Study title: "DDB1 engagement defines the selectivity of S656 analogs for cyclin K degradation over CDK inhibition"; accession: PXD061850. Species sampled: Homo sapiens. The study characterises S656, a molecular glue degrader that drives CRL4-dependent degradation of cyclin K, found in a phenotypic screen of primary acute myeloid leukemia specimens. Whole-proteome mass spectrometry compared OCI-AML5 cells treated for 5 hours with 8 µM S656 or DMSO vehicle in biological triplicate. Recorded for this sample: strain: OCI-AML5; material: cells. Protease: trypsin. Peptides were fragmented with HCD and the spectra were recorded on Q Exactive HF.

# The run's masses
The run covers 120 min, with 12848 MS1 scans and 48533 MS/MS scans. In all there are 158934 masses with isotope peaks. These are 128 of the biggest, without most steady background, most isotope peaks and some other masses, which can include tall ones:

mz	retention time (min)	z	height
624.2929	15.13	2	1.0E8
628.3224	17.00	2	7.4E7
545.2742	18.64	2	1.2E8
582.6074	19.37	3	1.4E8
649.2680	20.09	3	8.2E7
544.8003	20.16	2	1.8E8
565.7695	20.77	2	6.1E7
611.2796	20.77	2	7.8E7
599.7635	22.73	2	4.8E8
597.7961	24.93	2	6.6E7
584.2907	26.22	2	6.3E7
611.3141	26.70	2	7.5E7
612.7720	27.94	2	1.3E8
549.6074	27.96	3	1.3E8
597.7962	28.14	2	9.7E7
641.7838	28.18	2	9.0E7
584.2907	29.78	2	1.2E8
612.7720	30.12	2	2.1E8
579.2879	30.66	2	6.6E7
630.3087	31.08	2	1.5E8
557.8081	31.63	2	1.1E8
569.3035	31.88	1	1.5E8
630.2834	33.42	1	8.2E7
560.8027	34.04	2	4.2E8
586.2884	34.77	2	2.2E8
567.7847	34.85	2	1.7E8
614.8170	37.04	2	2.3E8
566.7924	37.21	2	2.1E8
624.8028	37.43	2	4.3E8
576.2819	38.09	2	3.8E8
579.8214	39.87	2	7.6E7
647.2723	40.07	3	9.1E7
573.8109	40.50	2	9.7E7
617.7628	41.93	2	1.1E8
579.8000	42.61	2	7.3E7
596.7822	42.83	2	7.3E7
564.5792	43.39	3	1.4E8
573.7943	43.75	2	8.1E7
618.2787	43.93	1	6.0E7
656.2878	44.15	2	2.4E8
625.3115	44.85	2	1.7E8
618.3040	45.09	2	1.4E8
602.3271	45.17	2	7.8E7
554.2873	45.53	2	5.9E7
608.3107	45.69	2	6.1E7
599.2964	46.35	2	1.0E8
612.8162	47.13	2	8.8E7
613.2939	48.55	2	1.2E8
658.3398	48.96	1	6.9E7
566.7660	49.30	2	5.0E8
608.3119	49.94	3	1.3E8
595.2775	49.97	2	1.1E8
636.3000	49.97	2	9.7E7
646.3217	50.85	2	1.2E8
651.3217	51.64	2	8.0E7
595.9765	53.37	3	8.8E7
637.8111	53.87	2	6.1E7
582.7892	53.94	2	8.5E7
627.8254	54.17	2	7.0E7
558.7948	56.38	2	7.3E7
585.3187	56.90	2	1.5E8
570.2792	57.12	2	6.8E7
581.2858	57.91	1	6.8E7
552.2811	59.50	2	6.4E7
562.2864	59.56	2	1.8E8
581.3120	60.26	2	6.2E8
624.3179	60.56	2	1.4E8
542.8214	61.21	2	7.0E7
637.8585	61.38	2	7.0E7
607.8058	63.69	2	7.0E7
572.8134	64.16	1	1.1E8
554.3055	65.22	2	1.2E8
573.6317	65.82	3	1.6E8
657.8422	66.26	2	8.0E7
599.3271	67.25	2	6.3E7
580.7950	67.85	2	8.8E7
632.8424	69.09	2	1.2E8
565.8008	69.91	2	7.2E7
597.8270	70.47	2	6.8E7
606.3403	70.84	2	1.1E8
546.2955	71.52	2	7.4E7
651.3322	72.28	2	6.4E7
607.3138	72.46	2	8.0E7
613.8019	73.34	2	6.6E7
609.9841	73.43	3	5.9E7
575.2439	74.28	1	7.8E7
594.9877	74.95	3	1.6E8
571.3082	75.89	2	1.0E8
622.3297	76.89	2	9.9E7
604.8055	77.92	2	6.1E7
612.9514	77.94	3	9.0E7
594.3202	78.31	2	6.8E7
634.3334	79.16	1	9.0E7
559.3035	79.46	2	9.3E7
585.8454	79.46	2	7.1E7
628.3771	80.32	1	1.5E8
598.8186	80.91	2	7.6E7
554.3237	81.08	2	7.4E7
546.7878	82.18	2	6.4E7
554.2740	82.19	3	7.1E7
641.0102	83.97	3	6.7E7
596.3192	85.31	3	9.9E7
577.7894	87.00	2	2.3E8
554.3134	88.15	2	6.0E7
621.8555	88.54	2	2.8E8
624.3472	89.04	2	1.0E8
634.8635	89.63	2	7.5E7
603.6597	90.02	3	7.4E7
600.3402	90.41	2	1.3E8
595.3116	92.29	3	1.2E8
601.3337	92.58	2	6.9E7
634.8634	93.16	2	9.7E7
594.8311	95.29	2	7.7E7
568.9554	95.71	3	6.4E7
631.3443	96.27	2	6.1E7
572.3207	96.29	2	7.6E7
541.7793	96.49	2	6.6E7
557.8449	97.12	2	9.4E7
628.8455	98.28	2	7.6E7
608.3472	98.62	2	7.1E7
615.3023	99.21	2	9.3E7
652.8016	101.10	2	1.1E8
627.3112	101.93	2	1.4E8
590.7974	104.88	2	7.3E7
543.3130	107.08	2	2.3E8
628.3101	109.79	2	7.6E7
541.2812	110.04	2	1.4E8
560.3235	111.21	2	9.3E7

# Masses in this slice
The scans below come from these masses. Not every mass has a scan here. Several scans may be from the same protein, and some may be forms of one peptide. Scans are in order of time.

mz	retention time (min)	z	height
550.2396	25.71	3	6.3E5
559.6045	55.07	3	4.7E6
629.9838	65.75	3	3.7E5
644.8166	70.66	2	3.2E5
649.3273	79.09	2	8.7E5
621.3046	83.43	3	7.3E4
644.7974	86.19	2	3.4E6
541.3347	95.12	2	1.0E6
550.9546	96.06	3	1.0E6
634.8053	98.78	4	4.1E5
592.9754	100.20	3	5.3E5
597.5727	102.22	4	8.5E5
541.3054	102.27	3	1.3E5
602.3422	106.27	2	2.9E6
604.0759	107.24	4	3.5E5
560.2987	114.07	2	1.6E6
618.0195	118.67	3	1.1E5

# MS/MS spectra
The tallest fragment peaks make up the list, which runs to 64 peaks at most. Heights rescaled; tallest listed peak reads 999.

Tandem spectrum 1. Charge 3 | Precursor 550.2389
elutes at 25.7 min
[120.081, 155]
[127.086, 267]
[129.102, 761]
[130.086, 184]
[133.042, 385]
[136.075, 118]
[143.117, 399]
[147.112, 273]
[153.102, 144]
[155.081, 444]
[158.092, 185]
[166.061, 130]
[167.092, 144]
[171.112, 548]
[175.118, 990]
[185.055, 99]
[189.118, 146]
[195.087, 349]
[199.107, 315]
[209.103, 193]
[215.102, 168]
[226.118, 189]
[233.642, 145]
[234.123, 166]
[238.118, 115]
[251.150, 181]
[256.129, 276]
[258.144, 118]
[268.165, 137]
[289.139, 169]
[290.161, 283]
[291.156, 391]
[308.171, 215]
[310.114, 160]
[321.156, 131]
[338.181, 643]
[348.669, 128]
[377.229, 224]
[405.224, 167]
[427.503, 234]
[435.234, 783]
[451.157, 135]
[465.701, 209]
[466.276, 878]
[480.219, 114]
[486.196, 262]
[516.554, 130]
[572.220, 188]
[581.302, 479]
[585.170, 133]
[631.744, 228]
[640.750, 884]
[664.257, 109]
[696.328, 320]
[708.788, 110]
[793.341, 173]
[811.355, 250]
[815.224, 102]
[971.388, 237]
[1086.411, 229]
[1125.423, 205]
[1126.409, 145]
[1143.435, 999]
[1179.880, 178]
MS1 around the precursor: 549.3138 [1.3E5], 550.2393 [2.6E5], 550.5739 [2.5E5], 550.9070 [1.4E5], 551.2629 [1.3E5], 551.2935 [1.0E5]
Explained peaks:
127.086  int PG-CO
133.042  C(cam) immonium
136.075  Y immonium
155.081  int PG
158.092  y1-NH3
167.092  int HG-CO
171.112  a2
175.118  y1
195.087  int HG
199.107  b2
233.642  y3++
238.118  b3-H2O
251.150  int LH
256.129  b3
268.165  int PGL
291.156  y4++
308.171  int GLH
310.114  int HGD
321.156  y2-NH3
338.181  y2
348.669  y5++
405.224  int PGLH
466.276  y3
486.196  y7++
516.554  y13+++
572.220  y9++
581.302  y4
631.744  y10-H2O++
640.750  y10++
696.328  y5
793.341  y6-H2O
811.355  y6
971.388  y7
1086.411  y8
1125.423  y9-H2O
1126.409  y9-NH3
1143.435  y9
Peptide: TPGLHGDC[Carbamidomethyl]DDDKYR (0.99)
From: Zinc finger protein-like 1 (ZFPL1, O95159)

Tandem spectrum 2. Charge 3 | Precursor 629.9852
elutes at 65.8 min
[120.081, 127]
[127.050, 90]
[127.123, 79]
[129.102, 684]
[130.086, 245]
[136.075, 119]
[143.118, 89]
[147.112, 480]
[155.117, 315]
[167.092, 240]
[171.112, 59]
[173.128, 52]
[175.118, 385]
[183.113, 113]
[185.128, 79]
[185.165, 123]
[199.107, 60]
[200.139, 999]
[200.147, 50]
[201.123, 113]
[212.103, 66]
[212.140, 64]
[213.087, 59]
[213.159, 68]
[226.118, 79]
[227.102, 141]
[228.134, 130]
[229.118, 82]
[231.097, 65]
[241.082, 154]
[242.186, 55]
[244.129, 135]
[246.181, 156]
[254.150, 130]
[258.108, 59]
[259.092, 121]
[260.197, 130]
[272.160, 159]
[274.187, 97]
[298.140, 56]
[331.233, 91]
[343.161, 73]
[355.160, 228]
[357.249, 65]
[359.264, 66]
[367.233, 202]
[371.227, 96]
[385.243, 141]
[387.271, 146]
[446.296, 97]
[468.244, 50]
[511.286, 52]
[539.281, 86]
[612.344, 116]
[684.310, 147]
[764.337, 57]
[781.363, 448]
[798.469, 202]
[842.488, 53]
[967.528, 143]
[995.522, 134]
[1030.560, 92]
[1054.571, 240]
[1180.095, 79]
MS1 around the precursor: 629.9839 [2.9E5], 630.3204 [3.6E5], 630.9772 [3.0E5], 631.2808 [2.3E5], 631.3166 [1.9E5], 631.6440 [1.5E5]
Explained peaks:
129.102  y1-H2O
130.086  y1-NH3
147.112  y1
200.139  a2
228.134  b2
242.186  y2-H2O
260.197  y2
331.233  y3
355.160  int PEQ
468.244  int PEQL
539.281  int PEQLA
798.469  y7
1030.560  y9
Peptide: [Carbamidomethyl]-AVEEEDKMTPEQLAIK (0.35)
From: 26S proteasome non-ATPase regulatory subunit 14 (PSMD14, O00487), if the peptide is right

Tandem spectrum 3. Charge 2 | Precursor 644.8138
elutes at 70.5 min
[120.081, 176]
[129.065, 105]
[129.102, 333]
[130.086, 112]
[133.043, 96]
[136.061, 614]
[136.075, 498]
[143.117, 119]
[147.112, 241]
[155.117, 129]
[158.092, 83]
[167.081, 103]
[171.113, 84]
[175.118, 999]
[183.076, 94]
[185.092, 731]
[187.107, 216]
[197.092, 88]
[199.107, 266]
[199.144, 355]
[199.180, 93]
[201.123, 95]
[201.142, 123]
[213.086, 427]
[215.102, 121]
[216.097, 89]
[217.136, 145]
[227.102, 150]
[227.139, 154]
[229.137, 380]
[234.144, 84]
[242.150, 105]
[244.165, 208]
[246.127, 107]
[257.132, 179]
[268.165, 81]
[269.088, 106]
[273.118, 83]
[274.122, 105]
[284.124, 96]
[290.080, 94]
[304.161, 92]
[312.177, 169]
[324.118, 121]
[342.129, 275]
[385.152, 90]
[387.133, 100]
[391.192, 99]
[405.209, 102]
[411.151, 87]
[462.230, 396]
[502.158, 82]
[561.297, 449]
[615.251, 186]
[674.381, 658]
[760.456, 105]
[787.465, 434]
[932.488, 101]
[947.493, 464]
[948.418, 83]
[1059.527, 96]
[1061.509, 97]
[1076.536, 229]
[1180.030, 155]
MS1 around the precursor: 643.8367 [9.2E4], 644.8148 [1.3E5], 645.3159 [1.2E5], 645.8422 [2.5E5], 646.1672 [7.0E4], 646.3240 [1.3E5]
Explained peaks:
133.043  C(cam) immonium
143.117  int VA-CO
158.092  y1-NH3
171.113  int VA
175.118  y1
185.092  a2
199.107  int PE-CO
213.086  b2
227.102  int PE
246.127  int C[Carbamidomethyl]L-CO
273.118  y2-NH3
274.122  int C[Carbamidomethyl]L
290.080  int EC[Carbamidomethyl]
324.118  b3-H2O
342.129  b3
387.133  int PEC[Carbamidomethyl]
391.192  y3
462.230  y4
502.158  b4
561.297  y5
674.381  y6
787.465  y7
947.493  y8
1076.536  y9
Peptide: DPEC[Carbamidomethyl]LLVATDR (0.99)
From: Chronophin (PDXP, Q96GD0)

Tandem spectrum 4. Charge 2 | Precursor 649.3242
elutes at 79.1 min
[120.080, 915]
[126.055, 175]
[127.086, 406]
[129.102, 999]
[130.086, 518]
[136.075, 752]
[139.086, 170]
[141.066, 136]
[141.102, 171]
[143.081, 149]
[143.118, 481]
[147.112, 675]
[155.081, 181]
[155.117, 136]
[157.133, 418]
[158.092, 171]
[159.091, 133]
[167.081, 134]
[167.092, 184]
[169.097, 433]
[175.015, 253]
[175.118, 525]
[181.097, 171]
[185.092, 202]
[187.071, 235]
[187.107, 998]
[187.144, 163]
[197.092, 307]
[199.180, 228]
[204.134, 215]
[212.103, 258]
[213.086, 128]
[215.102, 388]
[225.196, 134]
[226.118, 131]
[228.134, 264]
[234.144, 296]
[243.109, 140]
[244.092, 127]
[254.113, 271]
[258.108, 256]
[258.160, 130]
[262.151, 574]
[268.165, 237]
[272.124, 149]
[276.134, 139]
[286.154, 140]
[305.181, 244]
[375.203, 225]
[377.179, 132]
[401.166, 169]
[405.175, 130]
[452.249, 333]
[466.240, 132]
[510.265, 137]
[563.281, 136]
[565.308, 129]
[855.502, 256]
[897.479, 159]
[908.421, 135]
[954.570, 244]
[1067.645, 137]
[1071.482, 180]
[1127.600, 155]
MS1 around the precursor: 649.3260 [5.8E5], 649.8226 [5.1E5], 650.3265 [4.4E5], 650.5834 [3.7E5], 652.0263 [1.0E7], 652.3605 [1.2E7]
Explained peaks:
120.080  F immonium
129.102  y1-H2O
130.086  y1-NH3
147.112  y1
187.107  a2
197.092  b2-H2O
215.102  b2
234.144  y2
254.113  b3-H2O
258.108  int GEA
272.124  b3
305.181  y3
375.203  int FVQ
401.166  b4
405.175  int GEAF
452.249  y4
563.281  y5-NH3
897.479  y8
Peptide: [Delta:H(2)C(2)]-STGEAFVQFASK (0.85)
From: Heterogeneous nuclear ribonucleoprotein H3 (HNRNPH3, P31942)

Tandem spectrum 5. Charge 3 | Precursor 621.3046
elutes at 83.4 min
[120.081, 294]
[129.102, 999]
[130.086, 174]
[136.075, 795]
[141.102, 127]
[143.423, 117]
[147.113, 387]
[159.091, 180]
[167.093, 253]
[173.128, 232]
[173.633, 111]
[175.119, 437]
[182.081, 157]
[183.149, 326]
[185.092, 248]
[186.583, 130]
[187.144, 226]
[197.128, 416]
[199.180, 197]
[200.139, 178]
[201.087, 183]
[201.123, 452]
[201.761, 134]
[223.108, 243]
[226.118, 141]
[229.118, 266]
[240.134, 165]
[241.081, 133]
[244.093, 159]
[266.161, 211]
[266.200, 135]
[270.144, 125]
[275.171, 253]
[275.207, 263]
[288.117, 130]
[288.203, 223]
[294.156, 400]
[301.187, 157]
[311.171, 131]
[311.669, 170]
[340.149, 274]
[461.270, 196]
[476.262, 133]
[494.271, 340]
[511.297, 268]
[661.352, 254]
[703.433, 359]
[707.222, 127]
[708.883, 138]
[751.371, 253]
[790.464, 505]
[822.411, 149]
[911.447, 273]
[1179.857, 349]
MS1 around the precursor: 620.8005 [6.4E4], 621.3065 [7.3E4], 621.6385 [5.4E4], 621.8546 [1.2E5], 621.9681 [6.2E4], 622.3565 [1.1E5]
Explained peaks:
129.102  y1-H2O
130.086  y1-NH3
136.075  Y immonium
147.113  y1
167.093  a1
200.139  y2-H2O
201.123  y2-NH3
266.161  a2
275.171  y3
288.117  int AES
294.156  b2
311.669  b5++
461.270  y5
476.262  b4-H2O
494.271  b4
661.352  y7
751.371  b6
822.411  b7
911.447  y9
Peptide: [Carbamidomethyl]-HVSIQEAESYAESVGAK (0.40) / H[Carbamidomethyl]VSIQEAESYAESVGAK (0.30)
From: Ras-related protein Rab-21 (RAB21, Q9UL25), if the peptide is right

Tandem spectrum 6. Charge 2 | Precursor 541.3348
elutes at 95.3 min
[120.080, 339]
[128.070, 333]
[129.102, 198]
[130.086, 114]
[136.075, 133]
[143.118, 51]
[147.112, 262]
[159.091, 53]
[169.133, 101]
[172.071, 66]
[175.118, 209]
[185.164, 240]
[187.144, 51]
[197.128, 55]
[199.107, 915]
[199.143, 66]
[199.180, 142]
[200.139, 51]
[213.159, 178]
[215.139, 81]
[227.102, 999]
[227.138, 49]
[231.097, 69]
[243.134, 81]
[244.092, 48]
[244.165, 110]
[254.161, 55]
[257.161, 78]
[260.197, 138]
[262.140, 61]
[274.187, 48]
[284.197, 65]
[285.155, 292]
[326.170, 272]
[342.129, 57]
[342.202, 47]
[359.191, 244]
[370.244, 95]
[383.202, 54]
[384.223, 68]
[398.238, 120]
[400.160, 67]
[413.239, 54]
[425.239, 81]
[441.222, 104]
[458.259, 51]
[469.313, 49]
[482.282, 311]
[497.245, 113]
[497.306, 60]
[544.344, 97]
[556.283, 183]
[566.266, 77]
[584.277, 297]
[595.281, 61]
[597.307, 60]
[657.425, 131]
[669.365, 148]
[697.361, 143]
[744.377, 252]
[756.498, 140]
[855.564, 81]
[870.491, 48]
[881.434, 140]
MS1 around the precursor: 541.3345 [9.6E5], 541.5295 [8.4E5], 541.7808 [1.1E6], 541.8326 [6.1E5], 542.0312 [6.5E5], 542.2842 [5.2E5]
Explained peaks:
129.102  y1-H2O
130.086  y1-NH3
147.112  y1
199.107  a2
227.102  b2
260.197  y2
285.155  int LGN
326.170  b3
384.223  int VLGN
398.238  int LGNI
425.239  b4
469.313  y4-H2O
544.344  y5
657.425  y6
756.498  y7
855.564  y8
Peptide: [Delta:H(2)C(2)]-AEVVLGNIIK (0.85)
From: Voltage-gated potassium channel subunit beta-2 (KCNAB2, Q13303)

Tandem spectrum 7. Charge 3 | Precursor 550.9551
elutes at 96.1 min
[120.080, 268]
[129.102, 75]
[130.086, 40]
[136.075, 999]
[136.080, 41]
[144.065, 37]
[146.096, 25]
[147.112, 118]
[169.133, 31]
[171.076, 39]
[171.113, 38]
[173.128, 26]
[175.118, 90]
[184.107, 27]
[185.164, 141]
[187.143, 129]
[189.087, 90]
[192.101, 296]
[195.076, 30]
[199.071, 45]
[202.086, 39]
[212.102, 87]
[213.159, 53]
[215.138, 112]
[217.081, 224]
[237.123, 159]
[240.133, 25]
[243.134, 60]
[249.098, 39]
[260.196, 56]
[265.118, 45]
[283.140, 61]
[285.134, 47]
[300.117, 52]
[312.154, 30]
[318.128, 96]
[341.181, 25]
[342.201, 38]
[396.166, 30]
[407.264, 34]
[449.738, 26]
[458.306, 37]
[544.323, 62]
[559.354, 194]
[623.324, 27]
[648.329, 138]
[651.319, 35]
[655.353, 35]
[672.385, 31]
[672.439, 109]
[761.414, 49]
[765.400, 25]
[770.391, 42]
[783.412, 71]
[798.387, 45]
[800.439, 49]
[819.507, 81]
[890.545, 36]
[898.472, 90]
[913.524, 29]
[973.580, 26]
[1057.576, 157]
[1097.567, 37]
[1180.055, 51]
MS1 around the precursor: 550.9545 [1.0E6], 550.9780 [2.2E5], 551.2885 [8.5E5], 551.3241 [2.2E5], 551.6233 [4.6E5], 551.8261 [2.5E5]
Explained peaks:
120.080  F immonium
129.102  y1-H2O
130.086  y1-NH3
136.075  Y immonium
147.112  y1
171.113  int LG
187.143  int TL-CO
189.087  int TD-CO
199.071  int TD-H2O
215.138  int TL
217.081  int TD
237.123  a2
260.196  y2
265.118  b2
285.134  int HF
300.117  int TDT-H2O
318.128  int TDT
407.264  y3
544.323  y4
655.353  y5-NH3
672.385  y5
783.412  y6-NH3
800.439  y6
913.524  y7
1057.576  y9
Peptide: YTDTLGSIQQHFLK (0.99)
From: Proto-oncogene vav (VAV1, P15498)

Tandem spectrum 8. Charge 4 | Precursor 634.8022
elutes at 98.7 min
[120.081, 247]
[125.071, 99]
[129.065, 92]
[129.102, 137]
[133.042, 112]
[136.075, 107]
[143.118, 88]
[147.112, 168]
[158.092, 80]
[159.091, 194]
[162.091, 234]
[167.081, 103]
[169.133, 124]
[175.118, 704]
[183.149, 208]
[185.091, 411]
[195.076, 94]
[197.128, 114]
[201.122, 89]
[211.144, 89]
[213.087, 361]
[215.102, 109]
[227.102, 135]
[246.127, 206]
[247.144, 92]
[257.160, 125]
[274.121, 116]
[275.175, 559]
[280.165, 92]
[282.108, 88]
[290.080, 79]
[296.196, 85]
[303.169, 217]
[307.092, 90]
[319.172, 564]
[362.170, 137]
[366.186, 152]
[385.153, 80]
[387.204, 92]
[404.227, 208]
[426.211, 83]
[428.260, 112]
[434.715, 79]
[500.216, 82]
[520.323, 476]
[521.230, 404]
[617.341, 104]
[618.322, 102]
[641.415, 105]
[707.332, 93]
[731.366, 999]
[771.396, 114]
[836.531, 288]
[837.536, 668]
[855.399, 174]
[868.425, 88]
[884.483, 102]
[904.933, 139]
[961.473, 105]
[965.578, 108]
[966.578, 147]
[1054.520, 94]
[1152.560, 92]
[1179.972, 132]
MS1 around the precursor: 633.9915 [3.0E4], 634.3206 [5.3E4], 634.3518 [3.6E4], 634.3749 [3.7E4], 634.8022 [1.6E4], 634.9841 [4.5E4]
Explained peaks:
133.042  C(cam) immonium
158.092  y1-NH3
159.091  W immonium
175.118  y1
185.091  a2
195.076  b2-H2O
213.087  b2
319.172  y3
366.186  y7++
387.204  int C[Carbamidomethyl]LL
434.715  y8++
500.216  int PEC[Carbamidomethyl]L
521.230  y5
731.366  y7
855.399  y15++
868.425  y8
904.933  y16++
961.473  y17++
Peptide: DPEC[Carbamidomethyl]LLVATDRDPWHPLSDGSR (0.90)
From: Chronophin (PDXP, Q96GD0)

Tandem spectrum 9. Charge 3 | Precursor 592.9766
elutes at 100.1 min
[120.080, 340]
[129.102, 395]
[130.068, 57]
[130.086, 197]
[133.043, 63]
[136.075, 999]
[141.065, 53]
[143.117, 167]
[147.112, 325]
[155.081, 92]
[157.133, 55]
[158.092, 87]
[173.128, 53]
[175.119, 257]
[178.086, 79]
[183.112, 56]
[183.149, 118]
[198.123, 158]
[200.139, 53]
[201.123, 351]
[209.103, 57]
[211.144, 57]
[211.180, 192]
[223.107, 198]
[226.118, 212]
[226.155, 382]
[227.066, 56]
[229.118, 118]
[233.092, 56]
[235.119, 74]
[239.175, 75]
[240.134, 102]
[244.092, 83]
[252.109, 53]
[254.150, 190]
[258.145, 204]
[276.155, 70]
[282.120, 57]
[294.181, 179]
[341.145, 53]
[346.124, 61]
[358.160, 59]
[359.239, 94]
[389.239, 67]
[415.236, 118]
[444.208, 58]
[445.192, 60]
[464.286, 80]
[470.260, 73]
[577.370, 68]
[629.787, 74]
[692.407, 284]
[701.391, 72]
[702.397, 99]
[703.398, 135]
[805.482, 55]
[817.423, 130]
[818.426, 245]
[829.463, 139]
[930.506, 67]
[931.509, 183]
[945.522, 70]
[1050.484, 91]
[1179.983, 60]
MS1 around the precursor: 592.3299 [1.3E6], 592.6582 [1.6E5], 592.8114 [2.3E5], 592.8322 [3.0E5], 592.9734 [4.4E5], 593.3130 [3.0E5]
Explained peaks:
129.102  y1-H2O
130.068  y2-NH3++
130.086  y1-NH3
147.112  y1
198.123  a2
226.118  b2
258.145  y2-H2O
276.155  y2
341.145  b3
389.239  y3
629.787  b12-NH3++
945.522  y8
Peptide: [Delta:H(2)C(2)]-AQDGSHPLSLQDLIEK (0.40)
From: Protein transport protein Sec31A (SEC31A, O94979), if the peptide is right

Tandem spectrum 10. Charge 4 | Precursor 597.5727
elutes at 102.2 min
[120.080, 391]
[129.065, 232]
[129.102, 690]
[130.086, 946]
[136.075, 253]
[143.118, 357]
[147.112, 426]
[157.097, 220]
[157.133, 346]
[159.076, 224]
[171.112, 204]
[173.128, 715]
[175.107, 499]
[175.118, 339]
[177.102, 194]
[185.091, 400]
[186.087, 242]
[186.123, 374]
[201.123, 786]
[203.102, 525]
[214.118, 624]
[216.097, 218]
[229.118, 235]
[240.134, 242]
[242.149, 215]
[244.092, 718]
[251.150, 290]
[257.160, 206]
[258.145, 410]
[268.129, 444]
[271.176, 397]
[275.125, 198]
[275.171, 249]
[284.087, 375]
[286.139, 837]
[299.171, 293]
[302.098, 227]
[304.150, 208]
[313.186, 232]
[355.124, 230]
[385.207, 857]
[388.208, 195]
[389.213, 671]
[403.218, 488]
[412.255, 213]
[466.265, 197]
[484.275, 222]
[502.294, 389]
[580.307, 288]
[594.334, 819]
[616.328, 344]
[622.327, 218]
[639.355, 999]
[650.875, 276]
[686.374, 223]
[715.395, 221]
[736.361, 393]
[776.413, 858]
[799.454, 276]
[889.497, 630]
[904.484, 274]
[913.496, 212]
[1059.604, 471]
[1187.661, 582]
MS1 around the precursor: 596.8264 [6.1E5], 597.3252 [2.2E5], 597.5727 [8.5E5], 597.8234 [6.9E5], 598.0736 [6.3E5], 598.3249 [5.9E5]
Explained peaks:
129.065  int GA
129.102  y1-H2O
130.086  y1-NH3
143.118  int LG-CO
147.112  y1
171.112  int LG
173.128  int TV-CO
175.107  a2
185.091  b2-H2O
186.087  int GAG
186.123  int VN-CO
201.123  int TV
203.102  b2
214.118  int VN
229.118  int VE
242.149  int ALG
244.092  int GDA
251.150  int LH
257.160  y2-H2O
258.145  y2-NH3
275.125  int HH
275.171  y2
284.087  int EGD-H2O
286.139  b3-H2O
299.171  int LGAG
302.098  int EGD
304.150  b3
313.186  int VVN
385.207  b4-H2O
388.208  int LHH
389.213  y3
403.218  b4
412.255  int VVNV
484.275  b5-H2O
594.334  y11++
616.328  b6
622.327  y5-NH3
639.355  y5
650.875  y12++
715.395  b7
776.413  y6
889.497  y7
1059.604  y9
1187.661  y11
Peptide: TTTVVNVEGDALGAGILHHLNQK (0.99)
From: Neutral amino acid transporter A (SLC1A4, P43007)

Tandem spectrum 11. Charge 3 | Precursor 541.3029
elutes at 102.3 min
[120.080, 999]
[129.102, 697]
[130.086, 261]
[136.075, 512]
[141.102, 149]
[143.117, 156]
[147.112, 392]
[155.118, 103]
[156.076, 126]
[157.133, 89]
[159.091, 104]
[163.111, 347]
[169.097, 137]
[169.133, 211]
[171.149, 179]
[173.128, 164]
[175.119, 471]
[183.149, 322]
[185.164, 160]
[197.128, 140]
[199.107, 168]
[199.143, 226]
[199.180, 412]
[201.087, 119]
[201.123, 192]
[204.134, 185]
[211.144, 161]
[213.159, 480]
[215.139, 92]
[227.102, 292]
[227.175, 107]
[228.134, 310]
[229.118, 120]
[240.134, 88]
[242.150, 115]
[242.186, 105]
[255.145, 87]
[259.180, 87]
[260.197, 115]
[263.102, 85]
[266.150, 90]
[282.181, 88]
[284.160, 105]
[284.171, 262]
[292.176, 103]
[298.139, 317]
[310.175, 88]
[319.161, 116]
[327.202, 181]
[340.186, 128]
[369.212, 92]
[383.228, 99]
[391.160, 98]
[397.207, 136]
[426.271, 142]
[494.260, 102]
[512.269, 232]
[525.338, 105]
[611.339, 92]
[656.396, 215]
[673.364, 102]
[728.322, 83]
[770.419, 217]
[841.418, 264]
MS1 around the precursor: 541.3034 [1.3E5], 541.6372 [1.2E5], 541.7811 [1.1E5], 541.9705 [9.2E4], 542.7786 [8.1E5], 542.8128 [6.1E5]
Explained peaks:
120.080  F immonium
129.102  y1-H2O
130.086  y1-NH3
147.112  y1
266.150  b2-H2O
284.160  b2
284.171  y2
340.186  int LPE
383.228  b3
494.260  b4-H2O
512.269  b4
611.339  b5
673.364  y5
770.419  y6
Peptide: [Delta:H(2)C(2)]-EKVEVQLPELFHK (0.85)
From: Voltage-gated potassium channel subunit beta-2 (KCNAB2, Q13303)

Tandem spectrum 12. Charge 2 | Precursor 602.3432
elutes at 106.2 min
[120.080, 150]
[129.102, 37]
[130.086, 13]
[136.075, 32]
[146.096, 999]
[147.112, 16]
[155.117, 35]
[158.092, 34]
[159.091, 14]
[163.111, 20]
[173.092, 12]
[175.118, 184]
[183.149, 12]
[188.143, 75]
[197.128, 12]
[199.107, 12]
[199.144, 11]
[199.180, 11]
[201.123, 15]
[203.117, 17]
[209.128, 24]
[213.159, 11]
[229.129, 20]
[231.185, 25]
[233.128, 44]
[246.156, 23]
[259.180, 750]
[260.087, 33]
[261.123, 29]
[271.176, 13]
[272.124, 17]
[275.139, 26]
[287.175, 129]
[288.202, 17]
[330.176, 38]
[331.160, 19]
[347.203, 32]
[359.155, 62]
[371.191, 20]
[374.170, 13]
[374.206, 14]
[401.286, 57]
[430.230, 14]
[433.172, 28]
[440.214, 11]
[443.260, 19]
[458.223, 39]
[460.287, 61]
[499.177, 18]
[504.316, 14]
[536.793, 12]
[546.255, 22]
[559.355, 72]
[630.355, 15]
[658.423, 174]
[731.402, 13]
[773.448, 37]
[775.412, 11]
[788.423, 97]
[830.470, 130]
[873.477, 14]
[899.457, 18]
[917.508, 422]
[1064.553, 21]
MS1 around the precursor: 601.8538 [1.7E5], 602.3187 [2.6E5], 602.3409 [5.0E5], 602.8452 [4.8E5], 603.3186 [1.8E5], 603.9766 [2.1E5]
Explained peaks:
120.080  F immonium
158.092  y1-NH3
173.092  int TA
175.118  y1
199.144  int VV
213.159  int VL
229.129  y2-NH3
246.156  y2
259.180  a2
260.087  int SGD
271.176  y5-H2O++
272.124  int GDV
287.175  b2
330.176  y3-NH3
347.203  y3
359.155  int SGDV
371.191  int GDVV
374.206  b3
443.260  y4-NH3
460.287  y4
546.255  b5
559.355  y5
658.423  y6
773.448  y7
830.470  y8
917.508  y9
Peptide: [Delta:H(2)C(2)]-LFSGDVVLTAR (0.90)
From: Carbonyl reductase [NADPH] 1 (CBR1, P16152)

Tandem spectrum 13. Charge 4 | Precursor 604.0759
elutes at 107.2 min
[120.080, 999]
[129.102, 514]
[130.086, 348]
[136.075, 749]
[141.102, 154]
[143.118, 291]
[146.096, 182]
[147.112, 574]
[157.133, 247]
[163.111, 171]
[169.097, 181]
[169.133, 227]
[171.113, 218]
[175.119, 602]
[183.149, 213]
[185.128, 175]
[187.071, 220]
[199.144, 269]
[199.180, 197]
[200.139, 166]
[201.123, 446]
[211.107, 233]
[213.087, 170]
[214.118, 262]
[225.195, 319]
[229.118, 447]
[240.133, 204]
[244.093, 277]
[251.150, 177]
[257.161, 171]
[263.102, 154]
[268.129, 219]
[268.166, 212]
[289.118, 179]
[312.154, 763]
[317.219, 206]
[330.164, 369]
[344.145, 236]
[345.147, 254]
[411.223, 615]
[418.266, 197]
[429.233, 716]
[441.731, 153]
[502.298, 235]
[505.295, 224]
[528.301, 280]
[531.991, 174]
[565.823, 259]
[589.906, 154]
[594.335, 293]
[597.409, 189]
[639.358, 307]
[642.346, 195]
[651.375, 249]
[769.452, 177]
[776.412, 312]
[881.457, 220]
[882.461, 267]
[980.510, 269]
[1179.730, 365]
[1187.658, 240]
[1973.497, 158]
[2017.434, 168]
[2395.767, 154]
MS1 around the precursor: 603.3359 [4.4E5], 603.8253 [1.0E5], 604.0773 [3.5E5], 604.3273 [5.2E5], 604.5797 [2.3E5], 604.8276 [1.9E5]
Relative to scan 10, the neutral mass is about 26.01 Da heavier. The peaks in common include scan 10's y1, y5, y6, y11 and y11++. Shifted by that mass: that scan's b2 to 229.118, b3 to 330.164, b4 to 429.233, b6 to 642.346.
Explained peaks:
129.102  y1-H2O
130.086  y1-NH3
147.112  y1
201.123  a2
211.107  b2-H2O
229.118  b2
244.093  int GDA
257.161  y2-H2O
312.154  b3-H2O
330.164  b3
411.223  b4-H2O
429.233  b4
502.298  y4
528.301  b5
565.823  y10++
594.335  y11++
639.358  y5
642.346  b6
776.412  y6
1187.658  y11
Peptide: [Delta:H(2)C(2)]-TTTVVNVEGDALGAGILHHLNQK (0.90)
From: Neutral amino acid transporter A (SLC1A4, P43007)

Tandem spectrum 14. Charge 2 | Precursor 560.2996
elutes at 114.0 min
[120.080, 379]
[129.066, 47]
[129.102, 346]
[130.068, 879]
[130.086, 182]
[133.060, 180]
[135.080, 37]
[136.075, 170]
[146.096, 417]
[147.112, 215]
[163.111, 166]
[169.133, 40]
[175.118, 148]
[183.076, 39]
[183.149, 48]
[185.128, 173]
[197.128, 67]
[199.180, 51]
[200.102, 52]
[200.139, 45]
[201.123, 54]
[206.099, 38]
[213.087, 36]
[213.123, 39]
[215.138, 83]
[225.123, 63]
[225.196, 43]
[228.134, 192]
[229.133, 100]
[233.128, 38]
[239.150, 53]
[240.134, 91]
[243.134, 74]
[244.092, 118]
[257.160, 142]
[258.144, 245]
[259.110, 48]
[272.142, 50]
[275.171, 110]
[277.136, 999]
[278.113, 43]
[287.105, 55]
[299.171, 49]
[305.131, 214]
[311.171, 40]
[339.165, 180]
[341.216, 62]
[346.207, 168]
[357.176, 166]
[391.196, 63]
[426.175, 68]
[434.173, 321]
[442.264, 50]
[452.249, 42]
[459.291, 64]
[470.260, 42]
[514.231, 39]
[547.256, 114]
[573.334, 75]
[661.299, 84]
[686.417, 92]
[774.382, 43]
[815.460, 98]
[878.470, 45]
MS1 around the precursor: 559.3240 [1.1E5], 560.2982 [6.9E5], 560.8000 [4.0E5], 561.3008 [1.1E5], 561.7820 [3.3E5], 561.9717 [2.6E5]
Explained peaks:
120.080  F immonium
129.102  y1-H2O
130.086  y1-NH3
146.096  a1
147.112  y1
185.128  int LA
200.102  int AQ
200.139  int LN-CO
215.138  int EL-CO
225.123  int EL-H2O
228.134  int LN
243.134  int EL
257.160  y2-H2O
258.144  y2-NH3
275.171  y2
277.136  a2
299.171  int NLA
305.131  b2
339.165  int ELN-H2O
341.216  int LNL
346.207  y3
357.176  int ELN
434.173  b3
442.264  y4-NH3
459.291  y4
470.260  int ELNL
547.256  b4
573.334  y5
661.299  b5
686.417  y6
774.382  b6
815.460  y7
Peptide: [Delta:H(2)C(2)]-FMELNLAQK (0.90)
From: Prefoldin subunit 3 (VBP1, P61758)

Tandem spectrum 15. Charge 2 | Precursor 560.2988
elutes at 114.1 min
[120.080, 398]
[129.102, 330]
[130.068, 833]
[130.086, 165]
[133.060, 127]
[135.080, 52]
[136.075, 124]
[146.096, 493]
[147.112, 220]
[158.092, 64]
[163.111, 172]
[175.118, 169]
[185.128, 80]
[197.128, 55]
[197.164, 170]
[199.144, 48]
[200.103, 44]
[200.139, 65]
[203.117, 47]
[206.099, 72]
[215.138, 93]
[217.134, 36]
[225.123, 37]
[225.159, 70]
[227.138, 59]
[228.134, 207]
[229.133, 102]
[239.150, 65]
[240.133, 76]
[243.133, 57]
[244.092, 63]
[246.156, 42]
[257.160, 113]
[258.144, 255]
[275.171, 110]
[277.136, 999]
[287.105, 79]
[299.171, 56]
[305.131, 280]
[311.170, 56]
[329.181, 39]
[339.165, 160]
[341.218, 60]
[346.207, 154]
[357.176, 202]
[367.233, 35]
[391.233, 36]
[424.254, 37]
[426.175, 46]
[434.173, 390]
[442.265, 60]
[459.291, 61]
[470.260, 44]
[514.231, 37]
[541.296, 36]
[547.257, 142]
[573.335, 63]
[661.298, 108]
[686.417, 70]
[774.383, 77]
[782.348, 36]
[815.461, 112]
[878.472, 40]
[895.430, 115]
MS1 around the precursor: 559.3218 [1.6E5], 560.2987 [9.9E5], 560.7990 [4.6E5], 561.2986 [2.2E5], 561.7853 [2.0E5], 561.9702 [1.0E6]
The same precursor as scan 14 and at about the same time. Shared peaks include scan 14's b6, y1, y2, y3, y4, y5, y6 and y7.
Explained peaks:
120.080  F immonium
129.102  y1-H2O
130.086  y1-NH3
146.096  a1
147.112  y1
185.128  int LA
200.103  int AQ
200.139  int LN-CO
215.138  int EL-CO
225.123  int EL-H2O
228.134  int LN
243.133  int EL
257.160  y2-H2O
258.144  y2-NH3
275.171  y2
277.136  a2
299.171  int NLA
305.131  b2
329.181  y3-NH3
339.165  int ELN-H2O
341.218  int LNL
346.207  y3
357.176  int ELN
434.173  b3
442.265  y4-NH3
459.291  y4
470.260  int ELNL
547.257  b4
573.335  y5
661.298  b5
686.417  y6
774.383  b6
815.461  y7
Peptide: [Delta:H(2)C(2)]-FMELNLAQK (0.90)
From: Prefoldin subunit 3 (VBP1, P61758)

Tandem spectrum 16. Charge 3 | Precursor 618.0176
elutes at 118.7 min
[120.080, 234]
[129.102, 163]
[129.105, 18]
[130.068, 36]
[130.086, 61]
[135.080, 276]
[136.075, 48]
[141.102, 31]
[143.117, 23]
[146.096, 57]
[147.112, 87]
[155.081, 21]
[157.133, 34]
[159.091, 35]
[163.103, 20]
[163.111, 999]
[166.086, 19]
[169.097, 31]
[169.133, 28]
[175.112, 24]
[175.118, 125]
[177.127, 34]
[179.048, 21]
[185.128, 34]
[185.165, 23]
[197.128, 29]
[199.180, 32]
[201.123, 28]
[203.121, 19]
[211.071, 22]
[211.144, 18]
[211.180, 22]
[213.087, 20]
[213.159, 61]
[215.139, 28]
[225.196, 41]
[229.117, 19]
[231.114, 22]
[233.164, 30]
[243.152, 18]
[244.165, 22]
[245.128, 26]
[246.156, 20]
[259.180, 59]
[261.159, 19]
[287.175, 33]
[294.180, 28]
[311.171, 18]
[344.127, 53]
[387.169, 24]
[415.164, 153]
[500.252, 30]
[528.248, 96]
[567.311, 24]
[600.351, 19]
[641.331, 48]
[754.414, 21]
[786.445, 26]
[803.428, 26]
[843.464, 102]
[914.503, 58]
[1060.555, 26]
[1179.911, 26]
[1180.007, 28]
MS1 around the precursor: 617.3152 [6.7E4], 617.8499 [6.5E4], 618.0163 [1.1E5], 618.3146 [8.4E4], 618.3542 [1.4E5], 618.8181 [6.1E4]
Explained peaks:
130.068  a1
175.118  y1
246.156  y2
344.127  b3
387.169  a4
415.164  b4
500.252  a5
528.248  b5
641.331  b6
754.414  b7
786.445  y7
843.464  y8
914.503  y9
Peptide: [Delta:H(2)C(2)]-MADAIILAIAGGQELLAR (0.90)
From: Protein transport protein Sec31A (SEC31A, O94979)

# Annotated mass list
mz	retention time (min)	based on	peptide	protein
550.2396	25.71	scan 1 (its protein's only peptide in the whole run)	TPGLHGDC[Carbamidomethyl]DDDKYR	ZFPL1 (rests on one peptide)
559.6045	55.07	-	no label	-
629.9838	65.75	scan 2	[Carbamidomethyl]-AVEEEDKMTPEQLAIK (only a guess)	PSMD14, if the peptide is right
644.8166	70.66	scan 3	DPEC[Carbamidomethyl]LLVATDR	PDXP
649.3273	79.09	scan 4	[Delta:H(2)C(2)]-STGEAFVQFASK	HNRNPH3
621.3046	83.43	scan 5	[Carbamidomethyl]-HVSIQEAESYAESVGAK (only a guess)	RAB21, if the peptide is right
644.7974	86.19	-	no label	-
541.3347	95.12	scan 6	[Delta:H(2)C(2)]-AEVVLGNIIK	KCNAB2
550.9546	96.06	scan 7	YTDTLGSIQQHFLK	VAV1
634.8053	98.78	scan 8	DPEC[Carbamidomethyl]LLVATDRDPWHPLSDGSR	PDXP
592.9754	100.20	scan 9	[Delta:H(2)C(2)]-AQDGSHPLSLQDLIEK (only a guess)	SEC31A, if the peptide is right
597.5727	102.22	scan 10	TTTVVNVEGDALGAGILHHLNQK	SLC1A4
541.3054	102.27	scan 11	[Delta:H(2)C(2)]-EKVEVQLPELFHK	KCNAB2
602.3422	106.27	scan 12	[Delta:H(2)C(2)]-LFSGDVVLTAR	CBR1
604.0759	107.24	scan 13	[Delta:H(2)C(2)]-TTTVVNVEGDALGAGILHHLNQK	SLC1A4
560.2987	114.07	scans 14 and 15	[Delta:H(2)C(2)]-FMELNLAQK	VBP1
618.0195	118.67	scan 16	[Delta:H(2)C(2)]-MADAIILAIAGGQELLAR	SEC31A

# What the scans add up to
- Scans 3 and 8: 2 peptides of Chronophin (PDXP, Q96GD0). These scans cover residues 168-189 of its 296 residues.
- Scans 6 and 11: 2 peptides of Voltage-gated potassium channel subunit beta-2 (KCNAB2, Q13303). These scans cover residues 95-104 and 223-235 of its 367 residues.